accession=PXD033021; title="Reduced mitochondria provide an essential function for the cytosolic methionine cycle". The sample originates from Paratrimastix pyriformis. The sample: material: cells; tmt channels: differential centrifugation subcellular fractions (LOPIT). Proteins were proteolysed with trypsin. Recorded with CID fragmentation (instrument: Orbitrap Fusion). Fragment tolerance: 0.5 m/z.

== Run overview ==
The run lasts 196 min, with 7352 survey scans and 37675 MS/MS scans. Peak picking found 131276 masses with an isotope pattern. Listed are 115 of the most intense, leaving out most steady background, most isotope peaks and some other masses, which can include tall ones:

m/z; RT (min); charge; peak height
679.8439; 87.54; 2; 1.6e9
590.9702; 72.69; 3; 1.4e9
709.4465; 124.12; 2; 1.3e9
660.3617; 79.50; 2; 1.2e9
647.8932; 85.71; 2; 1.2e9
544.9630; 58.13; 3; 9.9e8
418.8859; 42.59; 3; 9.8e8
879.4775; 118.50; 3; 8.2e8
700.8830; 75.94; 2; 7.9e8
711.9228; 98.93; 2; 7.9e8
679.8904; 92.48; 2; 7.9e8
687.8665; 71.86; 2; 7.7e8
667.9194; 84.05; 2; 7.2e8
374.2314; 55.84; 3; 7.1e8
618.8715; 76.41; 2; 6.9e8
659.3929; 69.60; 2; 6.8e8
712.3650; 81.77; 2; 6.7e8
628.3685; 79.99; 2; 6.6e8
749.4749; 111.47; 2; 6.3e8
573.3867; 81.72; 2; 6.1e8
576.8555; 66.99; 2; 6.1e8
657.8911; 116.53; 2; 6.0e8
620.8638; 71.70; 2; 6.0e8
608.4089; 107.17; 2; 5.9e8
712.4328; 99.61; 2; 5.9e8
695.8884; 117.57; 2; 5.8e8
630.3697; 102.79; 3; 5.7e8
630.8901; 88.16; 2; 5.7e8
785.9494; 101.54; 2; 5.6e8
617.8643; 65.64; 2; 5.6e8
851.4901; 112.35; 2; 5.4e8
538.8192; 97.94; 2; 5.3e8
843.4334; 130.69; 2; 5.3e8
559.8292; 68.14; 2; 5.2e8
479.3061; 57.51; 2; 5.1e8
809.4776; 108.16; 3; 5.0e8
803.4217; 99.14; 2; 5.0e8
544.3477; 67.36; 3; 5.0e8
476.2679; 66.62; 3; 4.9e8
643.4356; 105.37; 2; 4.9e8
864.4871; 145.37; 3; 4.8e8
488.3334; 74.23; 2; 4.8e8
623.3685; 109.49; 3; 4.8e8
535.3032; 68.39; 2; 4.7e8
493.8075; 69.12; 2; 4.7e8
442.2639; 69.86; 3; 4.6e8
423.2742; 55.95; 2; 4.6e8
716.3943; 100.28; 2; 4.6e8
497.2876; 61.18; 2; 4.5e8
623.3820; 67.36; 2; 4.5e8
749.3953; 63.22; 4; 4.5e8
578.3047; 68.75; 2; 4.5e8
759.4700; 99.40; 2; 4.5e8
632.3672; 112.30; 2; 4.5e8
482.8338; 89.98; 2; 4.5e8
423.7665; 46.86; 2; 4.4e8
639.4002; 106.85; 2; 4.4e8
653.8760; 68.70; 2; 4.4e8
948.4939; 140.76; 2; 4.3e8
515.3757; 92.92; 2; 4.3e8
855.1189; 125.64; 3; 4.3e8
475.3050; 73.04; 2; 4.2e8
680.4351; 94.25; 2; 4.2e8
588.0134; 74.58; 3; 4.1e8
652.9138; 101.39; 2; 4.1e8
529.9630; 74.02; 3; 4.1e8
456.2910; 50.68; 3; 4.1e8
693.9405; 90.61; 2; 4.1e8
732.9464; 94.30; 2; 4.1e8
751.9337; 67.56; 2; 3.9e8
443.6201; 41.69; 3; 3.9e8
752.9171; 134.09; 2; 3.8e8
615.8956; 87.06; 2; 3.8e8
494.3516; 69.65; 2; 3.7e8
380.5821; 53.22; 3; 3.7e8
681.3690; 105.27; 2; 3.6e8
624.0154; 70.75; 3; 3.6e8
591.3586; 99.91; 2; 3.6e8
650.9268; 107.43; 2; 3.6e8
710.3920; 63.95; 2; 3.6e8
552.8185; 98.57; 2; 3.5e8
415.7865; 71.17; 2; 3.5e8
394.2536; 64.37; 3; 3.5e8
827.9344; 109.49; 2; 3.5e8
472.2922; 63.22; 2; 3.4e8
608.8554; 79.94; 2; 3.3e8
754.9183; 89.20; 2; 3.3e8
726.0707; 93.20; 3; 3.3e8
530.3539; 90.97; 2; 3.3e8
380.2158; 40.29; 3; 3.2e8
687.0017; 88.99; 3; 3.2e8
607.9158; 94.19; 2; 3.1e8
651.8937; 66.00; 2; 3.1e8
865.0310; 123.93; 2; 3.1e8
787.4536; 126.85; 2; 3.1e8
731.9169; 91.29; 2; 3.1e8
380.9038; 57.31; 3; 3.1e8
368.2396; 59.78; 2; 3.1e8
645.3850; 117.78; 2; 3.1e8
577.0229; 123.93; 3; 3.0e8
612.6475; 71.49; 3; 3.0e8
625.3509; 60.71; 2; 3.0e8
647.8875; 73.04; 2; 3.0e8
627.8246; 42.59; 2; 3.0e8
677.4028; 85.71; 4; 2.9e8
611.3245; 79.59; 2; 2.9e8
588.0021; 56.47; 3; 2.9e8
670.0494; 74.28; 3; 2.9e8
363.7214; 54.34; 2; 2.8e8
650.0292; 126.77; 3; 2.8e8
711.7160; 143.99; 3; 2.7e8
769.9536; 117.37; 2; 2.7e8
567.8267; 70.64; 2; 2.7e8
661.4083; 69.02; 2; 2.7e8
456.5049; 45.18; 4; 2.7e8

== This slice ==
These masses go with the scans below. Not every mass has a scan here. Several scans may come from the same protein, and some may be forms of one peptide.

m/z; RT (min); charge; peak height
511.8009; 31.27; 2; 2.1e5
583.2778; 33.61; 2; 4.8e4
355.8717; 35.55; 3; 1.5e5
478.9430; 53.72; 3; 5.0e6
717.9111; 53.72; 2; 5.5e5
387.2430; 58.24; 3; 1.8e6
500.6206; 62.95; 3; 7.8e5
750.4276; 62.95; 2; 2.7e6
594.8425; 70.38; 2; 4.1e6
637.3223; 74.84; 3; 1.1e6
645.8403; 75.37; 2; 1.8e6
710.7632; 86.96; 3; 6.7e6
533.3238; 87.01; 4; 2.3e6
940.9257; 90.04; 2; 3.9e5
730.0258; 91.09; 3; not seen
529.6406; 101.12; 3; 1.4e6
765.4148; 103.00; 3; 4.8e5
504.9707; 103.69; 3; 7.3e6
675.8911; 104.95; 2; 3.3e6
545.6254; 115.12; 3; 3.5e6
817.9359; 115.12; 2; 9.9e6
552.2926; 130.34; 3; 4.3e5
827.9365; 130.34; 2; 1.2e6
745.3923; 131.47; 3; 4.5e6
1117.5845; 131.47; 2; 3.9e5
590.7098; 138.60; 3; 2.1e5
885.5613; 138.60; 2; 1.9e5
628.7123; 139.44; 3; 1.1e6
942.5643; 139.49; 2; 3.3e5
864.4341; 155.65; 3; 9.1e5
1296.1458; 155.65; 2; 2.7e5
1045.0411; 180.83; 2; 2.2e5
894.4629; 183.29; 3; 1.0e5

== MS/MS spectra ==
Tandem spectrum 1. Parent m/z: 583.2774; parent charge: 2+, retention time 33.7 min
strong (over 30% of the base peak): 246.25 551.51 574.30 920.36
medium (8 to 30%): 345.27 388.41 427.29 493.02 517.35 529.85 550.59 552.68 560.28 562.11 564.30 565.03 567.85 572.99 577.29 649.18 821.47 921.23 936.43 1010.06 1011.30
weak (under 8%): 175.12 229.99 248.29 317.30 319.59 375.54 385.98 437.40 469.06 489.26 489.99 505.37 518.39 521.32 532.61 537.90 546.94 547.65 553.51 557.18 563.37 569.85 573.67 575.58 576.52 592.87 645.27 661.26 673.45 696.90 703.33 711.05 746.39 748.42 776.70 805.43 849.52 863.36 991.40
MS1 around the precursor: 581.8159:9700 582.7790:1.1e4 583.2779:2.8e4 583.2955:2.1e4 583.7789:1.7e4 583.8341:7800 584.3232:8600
Annotation: 175.12 y1 | 246.25 y2 | 517.35 y5 | 821.47 y8 | 345.27 b1 | 489.26 b3 | 748.42 b5 | 805.43 b6 | 920.36 b7 | 991.40 b8 | 746.39 y7-H2O | 317.30 a1 | 574.30 p-H2O^2 | 518.39 y5 isotope | 921.23 b7 isotope
Likeliest peptide: [TMT6plex]-DGSC[Carbamidomethyl]VGDAR [90%]
Protein: Man1/Src1-like C-terminal domain-containing protein (PAPYR_8339, A0ABQ8UGJ0)

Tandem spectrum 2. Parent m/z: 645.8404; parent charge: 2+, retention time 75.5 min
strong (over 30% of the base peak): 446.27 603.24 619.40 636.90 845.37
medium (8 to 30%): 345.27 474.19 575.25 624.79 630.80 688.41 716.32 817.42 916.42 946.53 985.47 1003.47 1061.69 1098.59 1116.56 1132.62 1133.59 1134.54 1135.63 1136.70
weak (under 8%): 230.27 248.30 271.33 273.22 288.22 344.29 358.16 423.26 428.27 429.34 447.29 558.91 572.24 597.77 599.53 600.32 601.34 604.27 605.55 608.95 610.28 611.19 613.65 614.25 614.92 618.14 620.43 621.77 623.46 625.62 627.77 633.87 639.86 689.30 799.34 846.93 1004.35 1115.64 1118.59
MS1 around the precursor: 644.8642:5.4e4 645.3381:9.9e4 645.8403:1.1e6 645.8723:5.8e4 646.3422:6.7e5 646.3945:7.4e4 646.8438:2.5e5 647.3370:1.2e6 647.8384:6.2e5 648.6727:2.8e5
Annotation: 288.22 y2 | 446.27 y4 | 688.41 y6 | 817.42 y7 | 946.53 y8 | 345.27 b1 | 474.19 b2 | 603.24 b3 | 716.32 b4 | 845.37 b5 | 916.42 b6 | 1003.47 b7 | 1116.56 b8 | 358.16 y3-NH3 | 428.27 y4-H2O | 799.34 y7-H2O | 985.47 b7-H2O | 1098.59 b8-H2O | 575.25 y5 or a3 | 636.90 p-H2O^2 | 447.29 y4 isotope | 604.27 b3 isotope | 689.30 y6 isotope | 1004.35 b7 isotope
Likeliest peptide: [TMT6plex]-DEELEASLR [99%]
Protein: RNA-binding protein 25 (PAPYR_11312, A0ABQ8U8Z2)

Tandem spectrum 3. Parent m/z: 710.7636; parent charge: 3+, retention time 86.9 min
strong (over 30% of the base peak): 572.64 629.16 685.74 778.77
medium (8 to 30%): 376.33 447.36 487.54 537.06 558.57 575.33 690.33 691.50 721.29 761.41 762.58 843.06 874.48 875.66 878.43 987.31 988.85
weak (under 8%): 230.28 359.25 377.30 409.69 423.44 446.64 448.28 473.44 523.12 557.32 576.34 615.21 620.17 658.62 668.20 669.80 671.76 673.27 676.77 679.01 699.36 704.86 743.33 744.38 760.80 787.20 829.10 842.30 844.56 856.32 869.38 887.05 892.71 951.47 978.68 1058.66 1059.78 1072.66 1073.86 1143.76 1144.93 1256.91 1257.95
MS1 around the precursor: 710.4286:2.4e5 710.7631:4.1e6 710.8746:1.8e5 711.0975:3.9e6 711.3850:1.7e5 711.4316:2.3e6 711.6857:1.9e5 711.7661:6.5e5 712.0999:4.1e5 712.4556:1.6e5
Annotation: 376.33 y1 | 447.36 y2 | 575.33 y3 | 690.33 y4 | 761.41 y5 | 874.48 y6 | 1058.66 y8 | 423.44 b3^2 | 487.54 b4^2 | 1072.66 b5 | 537.06 b5^2 | 572.64 b6^2 | 629.16 b7^2 | 685.74 b8^2 | 721.29 b9^2 | 778.77 b10^2 | 878.43 b12^2 | 673.27 y4-NH3 | 377.30 y1 isotope | 448.28 y2 isotope | 576.34 y3 isotope | 691.50 y4 isotope | 762.58 y5 isotope | 875.66 y6 isotope | 1059.78 y8 isotope
Likeliest peptide: [TMT6plex]-EK[TMT6plex]EQVALLADQAK[TMT6plex] [99%]
Protein: Man1/Src1-like C-terminal domain-containing protein (PAPYR_8339, A0ABQ8UGJ0)

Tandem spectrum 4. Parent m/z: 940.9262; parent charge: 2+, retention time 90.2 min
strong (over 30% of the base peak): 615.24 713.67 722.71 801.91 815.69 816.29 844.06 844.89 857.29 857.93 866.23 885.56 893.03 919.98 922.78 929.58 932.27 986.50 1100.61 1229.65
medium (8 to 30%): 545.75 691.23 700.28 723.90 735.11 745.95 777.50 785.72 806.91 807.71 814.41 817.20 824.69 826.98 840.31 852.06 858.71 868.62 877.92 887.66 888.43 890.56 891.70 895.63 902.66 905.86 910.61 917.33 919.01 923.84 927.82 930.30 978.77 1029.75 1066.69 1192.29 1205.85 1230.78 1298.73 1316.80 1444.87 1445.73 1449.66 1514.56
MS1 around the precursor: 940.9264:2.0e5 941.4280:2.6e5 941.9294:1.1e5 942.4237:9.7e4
Annotation: 895.63 y7 | 1514.56 y13 | 700.28 b4 | 814.41 b5 | 885.56 b6 | 986.50 b7 | 1100.61 b8 | 1229.65 b9 | 1316.80 b10 | 1444.87 b11 | 868.62 b6-NH3 | 1298.73 b10-H2O | 932.27 p-H2O^2 | 1230.78 b9 isotope | 1445.73 b11 isotope
Likeliest peptide: [TMT6plex]-HGFENATNESQWTM [99%]
Protein: Uncharacterized protein (PAPYR_9220, A0ABQ8U8U3)

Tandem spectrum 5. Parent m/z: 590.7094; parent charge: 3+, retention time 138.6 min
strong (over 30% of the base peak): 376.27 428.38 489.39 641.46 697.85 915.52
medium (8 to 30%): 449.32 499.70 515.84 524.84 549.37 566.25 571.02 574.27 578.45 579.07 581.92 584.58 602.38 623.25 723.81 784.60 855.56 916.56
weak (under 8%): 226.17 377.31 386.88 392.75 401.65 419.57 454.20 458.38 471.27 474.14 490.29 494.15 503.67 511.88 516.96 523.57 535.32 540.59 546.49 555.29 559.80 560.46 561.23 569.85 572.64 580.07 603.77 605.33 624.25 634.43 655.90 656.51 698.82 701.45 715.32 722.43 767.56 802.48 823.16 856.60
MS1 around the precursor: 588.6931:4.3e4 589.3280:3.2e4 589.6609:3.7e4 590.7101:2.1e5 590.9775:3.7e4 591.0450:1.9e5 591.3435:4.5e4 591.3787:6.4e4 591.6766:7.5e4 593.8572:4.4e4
Annotation: 376.27 y1 | 489.39 y2 | 701.45 y4 | 855.56 y6 | 428.38 y6^2 | 715.32 b5 | 802.48 b6 | 915.52 b7 | 535.32 b9^2 | 641.46 b11^2 | 697.85 b12^2 | 449.32 b7-H2O^2 | 602.38 y3 or b4 | 377.31 y1 isotope | 490.29 y2 isotope | 856.60 y6 isotope | 916.56 b7 isotope
Likeliest peptide: [TMT6plex]-SVEGISLPGVLLK[TMT6plex] [99%]
Protein: Transmembrane protein (PAPYR_4531, A0ABQ8UP43)

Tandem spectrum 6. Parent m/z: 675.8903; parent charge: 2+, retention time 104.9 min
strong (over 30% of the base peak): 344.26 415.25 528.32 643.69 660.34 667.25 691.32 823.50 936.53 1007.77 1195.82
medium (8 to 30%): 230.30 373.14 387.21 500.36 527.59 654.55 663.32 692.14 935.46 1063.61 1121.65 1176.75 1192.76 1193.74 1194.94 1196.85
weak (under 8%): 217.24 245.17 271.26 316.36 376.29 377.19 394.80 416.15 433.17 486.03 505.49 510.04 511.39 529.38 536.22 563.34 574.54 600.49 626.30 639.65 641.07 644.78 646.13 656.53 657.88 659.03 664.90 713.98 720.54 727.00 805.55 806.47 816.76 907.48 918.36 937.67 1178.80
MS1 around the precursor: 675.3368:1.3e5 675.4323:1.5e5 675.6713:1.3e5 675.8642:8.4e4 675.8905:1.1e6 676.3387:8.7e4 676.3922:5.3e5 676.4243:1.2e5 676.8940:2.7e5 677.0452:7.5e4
Annotation: 563.34 y4 | 660.34 y5 | 823.50 y6 | 936.53 y7 | 1007.77 y8 | 344.26 b1 | 415.25 b2 | 528.32 b3 | 691.32 b4 | 935.46 b6 | 1063.61 b7 | 1176.75 b8 | 271.26 y2-NH3 | 806.47 y6-NH3 | 511.39 b3-NH3 | 316.36 a1 | 387.21 a2 | 500.36 a3 | 663.32 a4 | 907.48 a6 | 667.25 p-H2O^2 | 529.38 b3 isotope | 692.14 b4 isotope | 937.67 y7 isotope
Likeliest peptide: [TMT6plex]-NAIYPFQLR [99%]
Protein: Uncharacterized protein (PAPYR_9220, A0ABQ8U8U3)

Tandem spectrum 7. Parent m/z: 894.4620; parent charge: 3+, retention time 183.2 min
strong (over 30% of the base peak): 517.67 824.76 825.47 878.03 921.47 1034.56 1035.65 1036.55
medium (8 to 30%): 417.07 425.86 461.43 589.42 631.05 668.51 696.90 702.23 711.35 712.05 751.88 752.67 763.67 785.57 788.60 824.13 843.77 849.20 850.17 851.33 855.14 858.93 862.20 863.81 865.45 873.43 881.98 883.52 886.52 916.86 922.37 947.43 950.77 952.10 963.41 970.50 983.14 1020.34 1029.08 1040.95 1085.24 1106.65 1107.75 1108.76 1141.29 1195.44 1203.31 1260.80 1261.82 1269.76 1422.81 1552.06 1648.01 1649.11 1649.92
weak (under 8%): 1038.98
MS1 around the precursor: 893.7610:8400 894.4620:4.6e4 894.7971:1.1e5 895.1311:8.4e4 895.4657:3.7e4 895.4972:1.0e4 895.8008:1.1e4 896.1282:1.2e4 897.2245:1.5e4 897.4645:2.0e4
Annotation: 849.20 y7 | 1106.65 y10 | 589.42 y11^2 | 711.35 y13^2 | 824.76 y15^2 | 952.10 y18^2 | 921.47 b7 | 1034.56 b8 | 1260.80 b10 | 788.60 b13^2 | 916.86 y17^2 or b16^2 | 850.17 y7 isotope | 1107.75 y10 isotope
Likeliest peptide: [TMT6plex]-SLFDSAALPEPFASGLMDSLIDR [90%]
Protein: Trafficking protein particle complex subunit 8 (PAPYR_5739, A0ABQ8UJE2)

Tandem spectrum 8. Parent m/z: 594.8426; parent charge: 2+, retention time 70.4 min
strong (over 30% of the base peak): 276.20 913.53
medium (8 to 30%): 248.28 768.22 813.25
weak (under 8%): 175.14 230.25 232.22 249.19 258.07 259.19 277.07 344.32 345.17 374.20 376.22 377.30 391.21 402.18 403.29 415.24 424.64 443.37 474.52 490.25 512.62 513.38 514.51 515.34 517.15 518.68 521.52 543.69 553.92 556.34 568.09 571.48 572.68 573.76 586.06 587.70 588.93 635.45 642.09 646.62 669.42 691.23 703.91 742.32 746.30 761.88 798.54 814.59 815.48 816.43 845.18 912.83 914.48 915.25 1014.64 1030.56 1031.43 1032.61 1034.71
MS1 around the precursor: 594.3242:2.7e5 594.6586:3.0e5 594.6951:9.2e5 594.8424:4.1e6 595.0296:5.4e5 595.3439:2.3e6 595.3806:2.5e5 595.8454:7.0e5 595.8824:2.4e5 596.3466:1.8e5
Annotation: 276.20 y2 | 391.21 y3 | 746.30 y6 | 344.32 b1 | 443.37 b2 | 556.34 b3 | 669.42 b4 | 798.54 b5 | 913.53 b6 | 259.19 y2-NH3 | 914.48 b6 isotope
Likeliest peptide: [TMT6plex]-NVILEDTR [99%]
Protein: Man1/Src1-like C-terminal domain-containing protein (PAPYR_8339, A0ABQ8UGJ0)

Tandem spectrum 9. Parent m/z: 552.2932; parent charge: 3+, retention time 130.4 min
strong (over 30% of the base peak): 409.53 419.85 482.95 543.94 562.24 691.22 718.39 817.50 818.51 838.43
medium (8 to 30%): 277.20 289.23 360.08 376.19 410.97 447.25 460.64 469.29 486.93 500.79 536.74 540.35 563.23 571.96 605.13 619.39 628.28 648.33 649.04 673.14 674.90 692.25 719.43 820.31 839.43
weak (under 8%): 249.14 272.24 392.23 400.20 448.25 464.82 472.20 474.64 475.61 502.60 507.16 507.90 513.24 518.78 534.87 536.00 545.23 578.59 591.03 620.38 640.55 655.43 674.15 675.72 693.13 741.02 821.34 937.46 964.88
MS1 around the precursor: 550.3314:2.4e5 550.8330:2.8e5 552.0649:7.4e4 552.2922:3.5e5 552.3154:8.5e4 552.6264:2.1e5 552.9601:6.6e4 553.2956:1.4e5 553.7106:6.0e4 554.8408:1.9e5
Annotation: 289.23 y2 | 360.08 y3 | 447.25 y4 | 562.24 y5 | 691.22 y6 | 838.43 y7 | 419.85 y7^2 | 937.46 y8 | 469.29 y8^2 | 518.78 y9^2 | 649.04 y11^2 | 472.20 b2 | 619.39 b3 | 718.39 b4 | 817.50 b5 | 482.95 b6^2 | 605.13 b8^2 | 648.33 b9^2 | 741.02 b11^2 | 545.23 y5-NH3 | 820.31 y7-H2O | 674.90 b10-H2O^2 | 448.25 y4 isotope | 563.23 y5 isotope | 620.38 b3 isotope | 692.25 y6 isotope | 719.43 b4 isotope | 818.51 b5 isotope | 839.43 y7 isotope
Likeliest peptide: [TMT6plex]-ELFVVFEDSANR [99%]
Protein: Vacuolar fusion protein CCZ1 (PAPYR_6170, A0ABQ8UG25)

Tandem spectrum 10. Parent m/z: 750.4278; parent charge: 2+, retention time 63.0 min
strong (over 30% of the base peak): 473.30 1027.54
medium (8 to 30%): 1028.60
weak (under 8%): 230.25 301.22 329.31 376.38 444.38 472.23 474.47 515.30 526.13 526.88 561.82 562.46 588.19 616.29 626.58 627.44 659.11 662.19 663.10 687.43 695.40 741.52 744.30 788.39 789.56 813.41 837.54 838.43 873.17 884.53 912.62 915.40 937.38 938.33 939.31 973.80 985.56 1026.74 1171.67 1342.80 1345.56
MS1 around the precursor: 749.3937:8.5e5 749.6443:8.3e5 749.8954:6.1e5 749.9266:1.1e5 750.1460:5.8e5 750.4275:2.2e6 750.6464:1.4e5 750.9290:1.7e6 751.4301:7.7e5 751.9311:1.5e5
Annotation: 376.38 y1 | 473.30 y2 | 515.30 b3 | 616.29 b4 | 687.43 b5 | 744.30 b6 | 912.62 b8 | 1027.54 b9 | 741.52 p-H2O^2 | 474.47 y2 isotope | 1028.60 b9 isotope
Likeliest peptide: [TMT6plex]-VGETAGPADPK[TMT6plex] [99%]
Protein: Man1/Src1-like C-terminal domain-containing protein (PAPYR_8339, A0ABQ8UGJ0)

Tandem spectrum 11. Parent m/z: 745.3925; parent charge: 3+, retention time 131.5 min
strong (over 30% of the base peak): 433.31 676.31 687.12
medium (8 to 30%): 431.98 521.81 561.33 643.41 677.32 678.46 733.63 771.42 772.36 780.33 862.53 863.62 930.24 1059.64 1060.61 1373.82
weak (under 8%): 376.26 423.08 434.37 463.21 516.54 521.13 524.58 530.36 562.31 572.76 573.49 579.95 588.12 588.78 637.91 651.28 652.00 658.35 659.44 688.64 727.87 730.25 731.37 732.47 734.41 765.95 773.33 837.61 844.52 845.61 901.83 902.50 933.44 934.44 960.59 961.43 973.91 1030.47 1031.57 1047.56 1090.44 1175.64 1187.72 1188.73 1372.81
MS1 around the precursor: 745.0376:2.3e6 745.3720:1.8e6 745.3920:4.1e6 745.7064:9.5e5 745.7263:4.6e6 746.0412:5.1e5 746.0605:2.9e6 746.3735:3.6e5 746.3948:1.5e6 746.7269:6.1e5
Annotation: 376.26 y1 | 433.31 y2 | 561.33 y3 | 676.31 y4 | 862.53 y5 | 431.98 y5^2 | 933.44 y6 | 1047.56 y7 | 524.58 y7^2 | 1175.64 y8 | 637.91 y9^2 | 688.64 y10^2 | 643.41 b3 | 772.36 b4 | 960.59 b6 | 1059.64 b7 | 1187.72 b8 | 1372.81 b10 | 687.12 b10^2 | 780.33 b11^2 | 837.61 b12^2 | 930.24 b14^2 | 658.35 y4-H2O | 659.44 y4-NH3 | 434.37 y2 isotope | 562.31 y3 isotope | 677.32 y4 isotope | 773.33 b4 isotope | 863.62 y5 isotope | 961.43 b6 isotope | 1188.73 b8 isotope
Likeliest peptide: [TMT6plex]-NWLESTVQNAWDQGK[TMT6plex] [99%]
Protein: Man1/Src1-like C-terminal domain-containing protein (PAPYR_8339, A0ABQ8UGJ0)

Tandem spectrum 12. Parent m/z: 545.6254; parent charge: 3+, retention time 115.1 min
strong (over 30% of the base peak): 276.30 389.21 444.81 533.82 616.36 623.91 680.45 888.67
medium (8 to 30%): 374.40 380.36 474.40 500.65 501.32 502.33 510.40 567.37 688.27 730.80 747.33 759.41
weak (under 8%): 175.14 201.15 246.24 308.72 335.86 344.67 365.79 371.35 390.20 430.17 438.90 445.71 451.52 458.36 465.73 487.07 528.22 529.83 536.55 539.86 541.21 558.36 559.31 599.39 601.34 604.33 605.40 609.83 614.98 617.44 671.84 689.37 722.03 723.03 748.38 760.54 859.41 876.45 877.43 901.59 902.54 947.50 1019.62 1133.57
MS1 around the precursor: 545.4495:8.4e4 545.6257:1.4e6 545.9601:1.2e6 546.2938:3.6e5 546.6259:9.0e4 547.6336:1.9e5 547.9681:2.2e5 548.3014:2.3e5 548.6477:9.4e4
Annotation: 175.14 y1 | 276.30 y2 | 389.21 y3 | 502.33 y4 | 616.36 y5 | 308.72 y5^2 | 747.33 y6 | 374.40 y6^2 | 876.45 y7 | 438.90 y7^2 | 947.50 y8 | 474.40 y8^2 | 458.36 b2 | 559.31 b3 | 688.27 b4 | 759.41 b5 | 380.36 b5^2 | 444.81 b6^2 | 1019.62 b7 | 510.40 b7^2 | 1133.57 b8 | 567.37 b8^2 | 623.91 b9^2 | 680.45 b10^2 | 730.80 b11^2 | 859.41 y7-NH3 | 501.32 b7-H2O^2 | 390.20 y3 isotope | 617.44 y5 isotope | 689.37 b4 isotope | 748.38 y6 isotope | 760.54 b5 isotope | 877.43 y7 isotope
Likeliest peptide: [TMT6plex]-DLTEAEMNILTR [99%]
Protein: Trafficking protein particle complex subunit 8 (PAPYR_5739, A0ABQ8UJE2)

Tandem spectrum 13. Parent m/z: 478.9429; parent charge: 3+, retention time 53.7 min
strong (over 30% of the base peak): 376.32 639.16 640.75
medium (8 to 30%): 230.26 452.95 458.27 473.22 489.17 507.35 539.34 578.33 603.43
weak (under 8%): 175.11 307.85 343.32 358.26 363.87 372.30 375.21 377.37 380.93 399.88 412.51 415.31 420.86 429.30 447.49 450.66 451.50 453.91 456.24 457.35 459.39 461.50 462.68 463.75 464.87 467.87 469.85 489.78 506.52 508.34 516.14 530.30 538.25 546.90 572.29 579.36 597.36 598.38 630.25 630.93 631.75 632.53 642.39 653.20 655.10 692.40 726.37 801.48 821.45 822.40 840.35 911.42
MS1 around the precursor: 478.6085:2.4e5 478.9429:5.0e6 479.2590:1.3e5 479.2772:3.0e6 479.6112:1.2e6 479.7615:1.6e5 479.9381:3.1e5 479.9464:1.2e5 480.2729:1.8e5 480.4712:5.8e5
Annotation: 376.32 y1 | 507.35 y2 | 578.33 y3 | 692.40 y4 | 821.45 y5 | 546.90 y7^2 | 343.32 b1 | 458.27 b2 | 372.30 b4^2 | 429.30 b5^2 | 464.87 b6^2 | 530.30 b7^2 | 358.26 y1-H2O | 597.36 b3-NH3 | 726.37 b4-NH3 | 489.17 y6^2 or y2-H2O | 473.22 p-H2O^3 | 377.37 y1 isotope | 459.39 b2 isotope | 508.34 y2 isotope | 579.36 y3 isotope | 598.38 b3-NH3 isotope | 822.40 y5 isotope
Likeliest peptide: [TMT6plex]-LDRENAMK[TMT6plex] [99%]
Protein: Trafficking protein particle complex subunit 8 (PAPYR_5739, A0ABQ8UJE2)

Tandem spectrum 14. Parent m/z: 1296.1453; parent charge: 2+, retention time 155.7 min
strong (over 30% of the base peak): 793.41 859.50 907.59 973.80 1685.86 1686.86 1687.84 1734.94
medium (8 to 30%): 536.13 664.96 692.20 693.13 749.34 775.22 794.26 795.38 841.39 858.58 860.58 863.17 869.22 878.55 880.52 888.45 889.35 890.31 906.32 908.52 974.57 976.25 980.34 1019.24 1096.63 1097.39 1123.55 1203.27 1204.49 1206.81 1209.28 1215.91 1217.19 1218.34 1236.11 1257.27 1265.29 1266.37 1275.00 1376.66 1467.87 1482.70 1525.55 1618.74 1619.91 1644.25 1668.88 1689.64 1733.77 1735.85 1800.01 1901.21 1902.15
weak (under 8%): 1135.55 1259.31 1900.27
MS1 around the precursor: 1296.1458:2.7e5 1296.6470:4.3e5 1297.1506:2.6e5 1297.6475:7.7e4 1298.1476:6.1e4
Annotation: 858.58 y8 | 973.80 y9 | 1685.86 y15 | 692.20 b4 | 793.41 b5 | 906.32 b6 | 1618.74 b12 | 1733.77 b13 | 841.39 y8-NH3 | 1668.88 y15-NH3 | 775.22 b5-H2O | 888.45 b6-H2O | 878.55 a6 | 693.13 b4 isotope | 794.26 b5 isotope | 1619.91 b12 isotope
Likeliest peptide: [TMT6plex]-EGFETIPNVTWDDVGALDDLR [90%]
Protein: Ribosome biogenesis ATPase RIX7 (PAPYR_3578, A0ABQ8US64)

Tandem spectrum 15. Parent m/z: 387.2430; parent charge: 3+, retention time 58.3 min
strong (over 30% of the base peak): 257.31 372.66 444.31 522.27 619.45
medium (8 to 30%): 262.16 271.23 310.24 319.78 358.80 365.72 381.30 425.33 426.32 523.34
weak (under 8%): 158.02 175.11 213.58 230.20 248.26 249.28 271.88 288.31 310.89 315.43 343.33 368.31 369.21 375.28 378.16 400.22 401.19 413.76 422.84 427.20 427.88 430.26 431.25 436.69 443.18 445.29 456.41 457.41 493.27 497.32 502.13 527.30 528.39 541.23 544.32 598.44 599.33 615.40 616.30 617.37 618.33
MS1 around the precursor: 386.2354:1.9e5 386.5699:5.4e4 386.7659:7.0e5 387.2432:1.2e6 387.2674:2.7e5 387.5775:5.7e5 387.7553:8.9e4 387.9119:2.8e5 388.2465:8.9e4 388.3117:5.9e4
Annotation: 175.11 y1 | 288.31 y2 | 425.33 y3 | 522.27 y4 | 619.45 y5 | 310.24 y5^2 | 358.80 y6^2 | 343.33 b1 | 444.31 b2 | 319.78 b4^2 | 271.23 y2-NH3 or b3^2 | 381.30 p-H2O^3 | 445.29 b2 isotope
Likeliest peptide: [TMT6plex]-LTPPPHLR [99%]
Protein: Man1/Src1-like C-terminal domain-containing protein (PAPYR_8339, A0ABQ8UGJ0)

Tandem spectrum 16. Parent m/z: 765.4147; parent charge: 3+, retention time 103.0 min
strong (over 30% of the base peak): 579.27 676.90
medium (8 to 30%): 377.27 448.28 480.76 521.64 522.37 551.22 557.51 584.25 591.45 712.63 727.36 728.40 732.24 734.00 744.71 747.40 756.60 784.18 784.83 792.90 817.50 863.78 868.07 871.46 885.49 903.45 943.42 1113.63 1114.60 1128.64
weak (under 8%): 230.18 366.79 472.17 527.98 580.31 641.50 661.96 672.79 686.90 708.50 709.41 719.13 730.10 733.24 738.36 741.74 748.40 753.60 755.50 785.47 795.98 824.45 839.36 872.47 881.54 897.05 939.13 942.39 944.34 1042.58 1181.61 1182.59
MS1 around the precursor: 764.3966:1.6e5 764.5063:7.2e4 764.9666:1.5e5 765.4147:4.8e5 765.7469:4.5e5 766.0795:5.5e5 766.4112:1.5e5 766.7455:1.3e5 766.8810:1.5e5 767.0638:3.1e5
Annotation: 727.36 y7 | 871.46 y9 | 942.39 y10 | 1181.61 y13 | 591.45 y13^2 | 943.42 b6 | 1042.58 b7 | 1113.63 b8 | 641.50 b10^2 | 712.63 b12^2 | 784.83 b14^2 | 897.05 b17^2 | 709.41 y7-H2O | 557.51 b3 or b8^2 | 872.47 y9 isotope | 944.34 b6 isotope | 1114.60 b8 isotope | 1182.59 y13 isotope
Likeliest peptide: [TMT6plex]-EVVEQEVAPAAASGPGADVLR [90%]
Protein: Short-chain dehydrogenase (PAPYR_3880, A0ABQ8UTU4)

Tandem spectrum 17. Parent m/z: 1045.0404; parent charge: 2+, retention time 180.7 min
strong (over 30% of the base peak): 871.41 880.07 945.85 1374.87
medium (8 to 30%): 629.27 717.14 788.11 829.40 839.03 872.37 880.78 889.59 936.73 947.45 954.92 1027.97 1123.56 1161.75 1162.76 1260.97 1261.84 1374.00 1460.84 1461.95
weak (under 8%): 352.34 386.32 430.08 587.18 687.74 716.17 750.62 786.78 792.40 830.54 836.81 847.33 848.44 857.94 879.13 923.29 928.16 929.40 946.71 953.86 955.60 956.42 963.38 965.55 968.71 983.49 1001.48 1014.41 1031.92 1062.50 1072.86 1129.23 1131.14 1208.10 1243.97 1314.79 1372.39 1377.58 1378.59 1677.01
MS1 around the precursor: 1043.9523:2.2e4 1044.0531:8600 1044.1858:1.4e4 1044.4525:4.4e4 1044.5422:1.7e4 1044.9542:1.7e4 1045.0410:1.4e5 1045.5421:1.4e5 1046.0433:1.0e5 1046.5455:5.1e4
Annotation: none made
Likeliest peptide: none found

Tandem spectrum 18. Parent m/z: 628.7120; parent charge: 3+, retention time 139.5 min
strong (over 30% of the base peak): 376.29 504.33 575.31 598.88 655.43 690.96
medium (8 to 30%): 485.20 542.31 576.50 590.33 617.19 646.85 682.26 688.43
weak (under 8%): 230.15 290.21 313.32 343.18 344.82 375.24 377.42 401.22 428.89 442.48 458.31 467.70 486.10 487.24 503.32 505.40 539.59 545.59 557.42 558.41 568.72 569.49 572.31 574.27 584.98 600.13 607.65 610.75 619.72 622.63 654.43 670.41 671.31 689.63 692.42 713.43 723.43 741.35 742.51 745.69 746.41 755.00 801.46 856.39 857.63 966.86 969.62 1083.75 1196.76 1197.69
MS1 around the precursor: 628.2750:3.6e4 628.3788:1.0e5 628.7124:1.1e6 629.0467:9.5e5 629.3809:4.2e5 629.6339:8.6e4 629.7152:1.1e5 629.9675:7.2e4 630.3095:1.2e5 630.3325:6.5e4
Annotation: 376.29 y1 | 504.33 y2 | 575.31 y3 | 688.43 y4 | 344.82 y4^2 | 343.18 b1 | 741.35 b5 | 856.39 b6 | 969.62 b7 | 485.20 b7^2 | 542.31 b8^2 | 1196.76 b9 | 598.88 b9^2 | 655.43 b10^2 | 690.96 b11^2 | 755.00 b12^2 | 557.42 y3-H2O | 558.41 y3-NH3 | 671.31 y4-NH3 | 590.33 b9-H2O^2 or b9-NH3^2 | 646.85 b10-H2O^2 or b10-NH3^2 | 682.26 b11-H2O^2 or b11-NH3^2 | 377.42 y1 isotope | 505.40 y2 isotope | 576.50 y3 isotope | 742.51 b5 isotope | 1197.69 b9 isotope
Likeliest peptide: [TMT6plex]-LDPSVDLNLLAQK[TMT6plex] [99%]
Protein: Ribosome biogenesis ATPase RIX7 (PAPYR_3578, A0ABQ8US64)

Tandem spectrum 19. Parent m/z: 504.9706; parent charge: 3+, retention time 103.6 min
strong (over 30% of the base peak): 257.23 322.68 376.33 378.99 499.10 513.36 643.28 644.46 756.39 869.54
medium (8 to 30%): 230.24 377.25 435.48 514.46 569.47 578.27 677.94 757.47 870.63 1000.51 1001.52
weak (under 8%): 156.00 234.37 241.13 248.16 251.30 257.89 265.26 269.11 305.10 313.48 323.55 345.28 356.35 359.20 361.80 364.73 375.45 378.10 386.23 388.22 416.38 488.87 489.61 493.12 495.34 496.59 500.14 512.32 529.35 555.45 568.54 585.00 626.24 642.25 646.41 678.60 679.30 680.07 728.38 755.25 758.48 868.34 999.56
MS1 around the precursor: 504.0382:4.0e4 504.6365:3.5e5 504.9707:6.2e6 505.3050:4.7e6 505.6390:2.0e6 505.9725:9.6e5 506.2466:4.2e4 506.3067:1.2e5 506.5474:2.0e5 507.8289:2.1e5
Annotation: 376.33 y1 | 513.36 y2 | 257.23 y2^2 | 644.46 y3 | 493.12 y6^2 | 585.00 y8^2 | 345.28 b1 | 416.38 b2 | 529.35 b3 | 643.28 b4 | 756.39 b5 | 378.99 b5^2 | 869.54 b6 | 435.48 b6^2 | 1000.51 b7 | 569.47 b8^2 | 359.20 y1-NH3 | 495.34 y2-H2O | 322.68 b4^2 or y3^2 | 499.10 p-H2O^3 | 377.25 y1 isotope | 514.46 y2 isotope | 1001.52 b7 isotope
Likeliest peptide: [TMT6plex]-DALNILMHK[TMT6plex] [99%]
Protein: Trafficking protein particle complex subunit 8 (PAPYR_5739, A0ABQ8UJE2)

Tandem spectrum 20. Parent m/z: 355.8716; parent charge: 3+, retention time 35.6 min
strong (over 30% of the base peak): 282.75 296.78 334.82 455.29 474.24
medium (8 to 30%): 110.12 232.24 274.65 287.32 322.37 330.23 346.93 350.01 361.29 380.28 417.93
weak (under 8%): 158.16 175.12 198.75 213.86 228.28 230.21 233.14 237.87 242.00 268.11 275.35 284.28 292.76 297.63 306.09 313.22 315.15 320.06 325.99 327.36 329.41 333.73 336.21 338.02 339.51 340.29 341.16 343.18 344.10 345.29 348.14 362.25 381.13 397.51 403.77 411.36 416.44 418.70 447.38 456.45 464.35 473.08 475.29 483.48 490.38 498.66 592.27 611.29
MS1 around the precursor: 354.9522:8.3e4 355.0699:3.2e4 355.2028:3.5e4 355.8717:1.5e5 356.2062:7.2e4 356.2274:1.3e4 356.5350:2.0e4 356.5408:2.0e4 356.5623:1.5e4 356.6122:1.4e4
Annotation: 175.12 y1 | 232.24 y2 | 361.29 y3 | 474.24 y4 | 611.29 y5 | 287.32 b1 | 455.29 b3 | 296.78 b4^2 | 417.93 b6^2 | 330.23 a2 | 350.01 p-H2O^3 | 110.12 H immonium | 362.25 y3 isotope | 456.45 b3 isotope | 475.29 y4 isotope
Likeliest peptide: [TMT6plex]-GAPHLEGR [90%]
Protein: Uncharacterized protein (PAPYR_2763, A0ABQ8UP10)

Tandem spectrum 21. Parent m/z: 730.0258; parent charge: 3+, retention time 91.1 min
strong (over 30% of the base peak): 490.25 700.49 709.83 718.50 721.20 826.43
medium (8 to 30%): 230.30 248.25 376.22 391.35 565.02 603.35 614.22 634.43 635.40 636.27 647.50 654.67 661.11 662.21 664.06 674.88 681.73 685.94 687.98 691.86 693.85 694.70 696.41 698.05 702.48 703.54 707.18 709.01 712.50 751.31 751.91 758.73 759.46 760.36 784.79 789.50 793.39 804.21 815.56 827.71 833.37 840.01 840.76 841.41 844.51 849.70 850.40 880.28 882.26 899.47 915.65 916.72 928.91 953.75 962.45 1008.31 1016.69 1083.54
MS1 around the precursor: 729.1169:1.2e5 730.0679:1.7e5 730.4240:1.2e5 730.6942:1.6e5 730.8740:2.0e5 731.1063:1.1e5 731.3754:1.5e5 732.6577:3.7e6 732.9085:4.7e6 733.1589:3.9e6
Annotation: 391.35 y3 | 490.25 y4 | 603.35 y5 | 789.50 y6 | 635.40 b3 | 700.49 b10^2 | 793.39 b11^2 | 899.47 b13^2 or y7-H2O
Likeliest peptide: [TMT6plex]-QYNSGTYNNQWIVTDR [90%]
Protein: Phospholipase B-like (PAPYR_3919, A0ABQ8UKY2)

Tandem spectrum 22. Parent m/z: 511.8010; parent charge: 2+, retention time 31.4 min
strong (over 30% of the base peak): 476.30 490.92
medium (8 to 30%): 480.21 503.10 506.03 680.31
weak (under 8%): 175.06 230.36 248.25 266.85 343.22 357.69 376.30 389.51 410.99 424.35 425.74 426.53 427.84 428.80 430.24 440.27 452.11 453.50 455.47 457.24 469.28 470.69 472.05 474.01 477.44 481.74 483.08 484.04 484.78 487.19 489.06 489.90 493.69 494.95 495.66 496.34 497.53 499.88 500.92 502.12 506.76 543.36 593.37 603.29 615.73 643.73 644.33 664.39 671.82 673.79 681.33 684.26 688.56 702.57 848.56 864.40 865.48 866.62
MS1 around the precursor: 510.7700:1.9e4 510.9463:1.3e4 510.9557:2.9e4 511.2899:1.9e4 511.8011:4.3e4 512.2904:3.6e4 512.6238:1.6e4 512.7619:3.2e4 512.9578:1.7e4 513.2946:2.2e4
Annotation: 480.21 y4 | 543.36 b3 | 680.31 b4 | 848.56 b6 | 503.10 p-H2O^2 | 681.33 b4 isotope
Likeliest peptide: [TMT6plex]-EALHPAR [90%]
Protein: Man1/Src1-like C-terminal domain-containing protein (PAPYR_8339, A0ABQ8UGJ0)

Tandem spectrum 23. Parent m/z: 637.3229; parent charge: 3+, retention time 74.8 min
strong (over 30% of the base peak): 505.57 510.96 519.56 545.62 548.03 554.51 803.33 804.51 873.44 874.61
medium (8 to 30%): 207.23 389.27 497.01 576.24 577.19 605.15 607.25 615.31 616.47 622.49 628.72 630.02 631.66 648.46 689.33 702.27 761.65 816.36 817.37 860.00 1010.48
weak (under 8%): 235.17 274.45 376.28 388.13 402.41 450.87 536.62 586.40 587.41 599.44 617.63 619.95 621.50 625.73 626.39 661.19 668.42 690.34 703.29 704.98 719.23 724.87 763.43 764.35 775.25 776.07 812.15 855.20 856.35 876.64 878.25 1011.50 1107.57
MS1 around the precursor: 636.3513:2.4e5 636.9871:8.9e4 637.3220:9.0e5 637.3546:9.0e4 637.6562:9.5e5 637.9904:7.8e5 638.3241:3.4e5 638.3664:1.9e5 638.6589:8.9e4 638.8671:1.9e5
Annotation: 389.27 y3 | 615.31 y5 | 702.27 y6 | 816.36 y7 | 873.44 y8 | 1010.48 y9 | 505.57 y9^2 | 1107.57 y10 | 554.51 y10^2 | 576.24 b2 | 689.33 b3 | 803.33 b4 | 519.56 b6^2 | 548.03 b7^2 | 605.15 b8^2 | 648.46 b9^2 | 761.65 b11^2 | 388.13 a1 | 631.66 p-H2O^3 | 690.34 b3 isotope | 804.51 b4 isotope | 817.37 y7 isotope | 874.61 y8 isotope | 1011.50 y9 isotope
Likeliest peptide: [TMT6plex]-WC[Carbamidomethyl]LNPHGNSPETIR [99%]
Protein: Trafficking protein particle complex subunit 8 (PAPYR_5739, A0ABQ8UJE2)

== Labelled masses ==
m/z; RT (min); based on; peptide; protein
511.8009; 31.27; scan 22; [TMT6plex]-EALHPAR; Man1/Src1-like C-terminal domain-containing protein (A0ABQ8UGJ0)
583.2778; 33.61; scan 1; [TMT6plex]-DGSC[Carbamidomethyl]VGDAR; Man1/Src1-like C-terminal domain-containing protein (A0ABQ8UGJ0)
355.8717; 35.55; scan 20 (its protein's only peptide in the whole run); [TMT6plex]-GAPHLEGR; Uncharacterized protein (A0ABQ8UP10) (rests on one peptide)
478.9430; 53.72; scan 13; [TMT6plex]-LDRENAMK[TMT6plex]; Trafficking protein particle complex subunit 8 (A0ABQ8UJE2)
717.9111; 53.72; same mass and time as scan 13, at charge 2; [TMT6plex]-LDRENAMK[TMT6plex]; Trafficking protein particle complex subunit 8 (A0ABQ8UJE2)
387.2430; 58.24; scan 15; [TMT6plex]-LTPPPHLR; Man1/Src1-like C-terminal domain-containing protein (A0ABQ8UGJ0)
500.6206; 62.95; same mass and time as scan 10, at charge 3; [TMT6plex]-VGETAGPADPK[TMT6plex]; Man1/Src1-like C-terminal domain-containing protein (A0ABQ8UGJ0)
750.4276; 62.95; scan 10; [TMT6plex]-VGETAGPADPK[TMT6plex]; Man1/Src1-like C-terminal domain-containing protein (A0ABQ8UGJ0)
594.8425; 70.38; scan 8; [TMT6plex]-NVILEDTR; Man1/Src1-like C-terminal domain-containing protein (A0ABQ8UGJ0)
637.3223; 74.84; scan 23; [TMT6plex]-WC[Carbamidomethyl]LNPHGNSPETIR; Trafficking protein particle complex subunit 8 (A0ABQ8UJE2)
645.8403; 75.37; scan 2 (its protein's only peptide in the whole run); [TMT6plex]-DEELEASLR; RNA-binding protein 25 (A0ABQ8U8Z2) (rests on one peptide)
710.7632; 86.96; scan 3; [TMT6plex]-EK[TMT6plex]EQVALLADQAK[TMT6plex]; Man1/Src1-like C-terminal domain-containing protein (A0ABQ8UGJ0)
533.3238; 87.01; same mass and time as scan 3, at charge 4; [TMT6plex]-EK[TMT6plex]EQVALLADQAK[TMT6plex]; Man1/Src1-like C-terminal domain-containing protein (A0ABQ8UGJ0)
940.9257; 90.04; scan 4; [TMT6plex]-HGFENATNESQWTM; Uncharacterized protein (A0ABQ8U8U3)
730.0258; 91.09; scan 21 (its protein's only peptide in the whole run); [TMT6plex]-QYNSGTYNNQWIVTDR; Phospholipase B-like (A0ABQ8UKY2) (rests on one peptide)
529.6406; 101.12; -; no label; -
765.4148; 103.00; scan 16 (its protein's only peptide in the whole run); [TMT6plex]-EVVEQEVAPAAASGPGADVLR; Short-chain dehydrogenase (A0ABQ8UTU4) (rests on one peptide)
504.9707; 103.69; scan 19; [TMT6plex]-DALNILMHK[TMT6plex]; Trafficking protein particle complex subunit 8 (A0ABQ8UJE2)
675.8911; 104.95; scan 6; [TMT6plex]-NAIYPFQLR; Uncharacterized protein (A0ABQ8U8U3)
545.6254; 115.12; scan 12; [TMT6plex]-DLTEAEMNILTR; Trafficking protein particle complex subunit 8 (A0ABQ8UJE2)
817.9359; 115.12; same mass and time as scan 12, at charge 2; [TMT6plex]-DLTEAEMNILTR; Trafficking protein particle complex subunit 8 (A0ABQ8UJE2)
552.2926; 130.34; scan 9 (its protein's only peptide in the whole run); [TMT6plex]-ELFVVFEDSANR; Vacuolar fusion protein CCZ1 (A0ABQ8UG25) (rests on one peptide)
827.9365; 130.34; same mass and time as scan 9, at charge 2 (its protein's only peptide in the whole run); [TMT6plex]-ELFVVFEDSANR; Vacuolar fusion protein CCZ1 (A0ABQ8UG25) (rests on one peptide)
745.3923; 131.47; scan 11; [TMT6plex]-NWLESTVQNAWDQGK[TMT6plex]; Man1/Src1-like C-terminal domain-containing protein (A0ABQ8UGJ0)
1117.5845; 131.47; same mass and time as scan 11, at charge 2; [TMT6plex]-NWLESTVQNAWDQGK[TMT6plex]; Man1/Src1-like C-terminal domain-containing protein (A0ABQ8UGJ0)
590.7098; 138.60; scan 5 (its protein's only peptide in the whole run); [TMT6plex]-SVEGISLPGVLLK[TMT6plex]; Transmembrane protein (A0ABQ8UP43) (rests on one peptide)
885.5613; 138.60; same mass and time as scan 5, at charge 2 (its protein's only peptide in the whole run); [TMT6plex]-SVEGISLPGVLLK[TMT6plex]; Transmembrane protein (A0ABQ8UP43) (rests on one peptide)
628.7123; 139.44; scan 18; [TMT6plex]-LDPSVDLNLLAQK[TMT6plex]; Ribosome biogenesis ATPase RIX7 (A0ABQ8US64)
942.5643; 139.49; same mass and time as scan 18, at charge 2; [TMT6plex]-LDPSVDLNLLAQK[TMT6plex]; Ribosome biogenesis ATPase RIX7 (A0ABQ8US64)
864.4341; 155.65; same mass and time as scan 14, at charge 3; [TMT6plex]-EGFETIPNVTWDDVGALDDLR; Ribosome biogenesis ATPase RIX7 (A0ABQ8US64)
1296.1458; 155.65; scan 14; [TMT6plex]-EGFETIPNVTWDDVGALDDLR; Ribosome biogenesis ATPase RIX7 (A0ABQ8US64)
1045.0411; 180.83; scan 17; no label; -
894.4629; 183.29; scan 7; [TMT6plex]-SLFDSAALPEPFASGLMDSLIDR; Trafficking protein particle complex subunit 8 (A0ABQ8UJE2)

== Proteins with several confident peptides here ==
- Scans 1, 3, 8, 10, 11, 15 and 22: 7 peptides of Man1/Src1-like C-terminal domain-containing protein (PAPYR_8339, A0ABQ8UGJ0). These scans cover residues 64-71, 424-445, 500-508, 570-580, 683-695 and 740-747 of its 850 residues.
- Scans 4 and 6: 2 peptides of Uncharacterized protein (PAPYR_9220, A0ABQ8U8U3). These scans cover residues 68-81 and 97-105 of its 182 residues.
- Scans 7, 12, 13, 19 and 23: 5 peptides of Trafficking protein particle complex subunit 8 (PAPYR_5739, A0ABQ8UJE2). These scans cover residues 128-147, 169-177, 368-381 and 645-667 of its 1241 residues.
- Scans 14 and 18: 2 peptides of Ribosome biogenesis ATPase RIX7 (PAPYR_3578, A0ABQ8US64). These scans cover residues 345-357 and 607-627 of its 925 residues.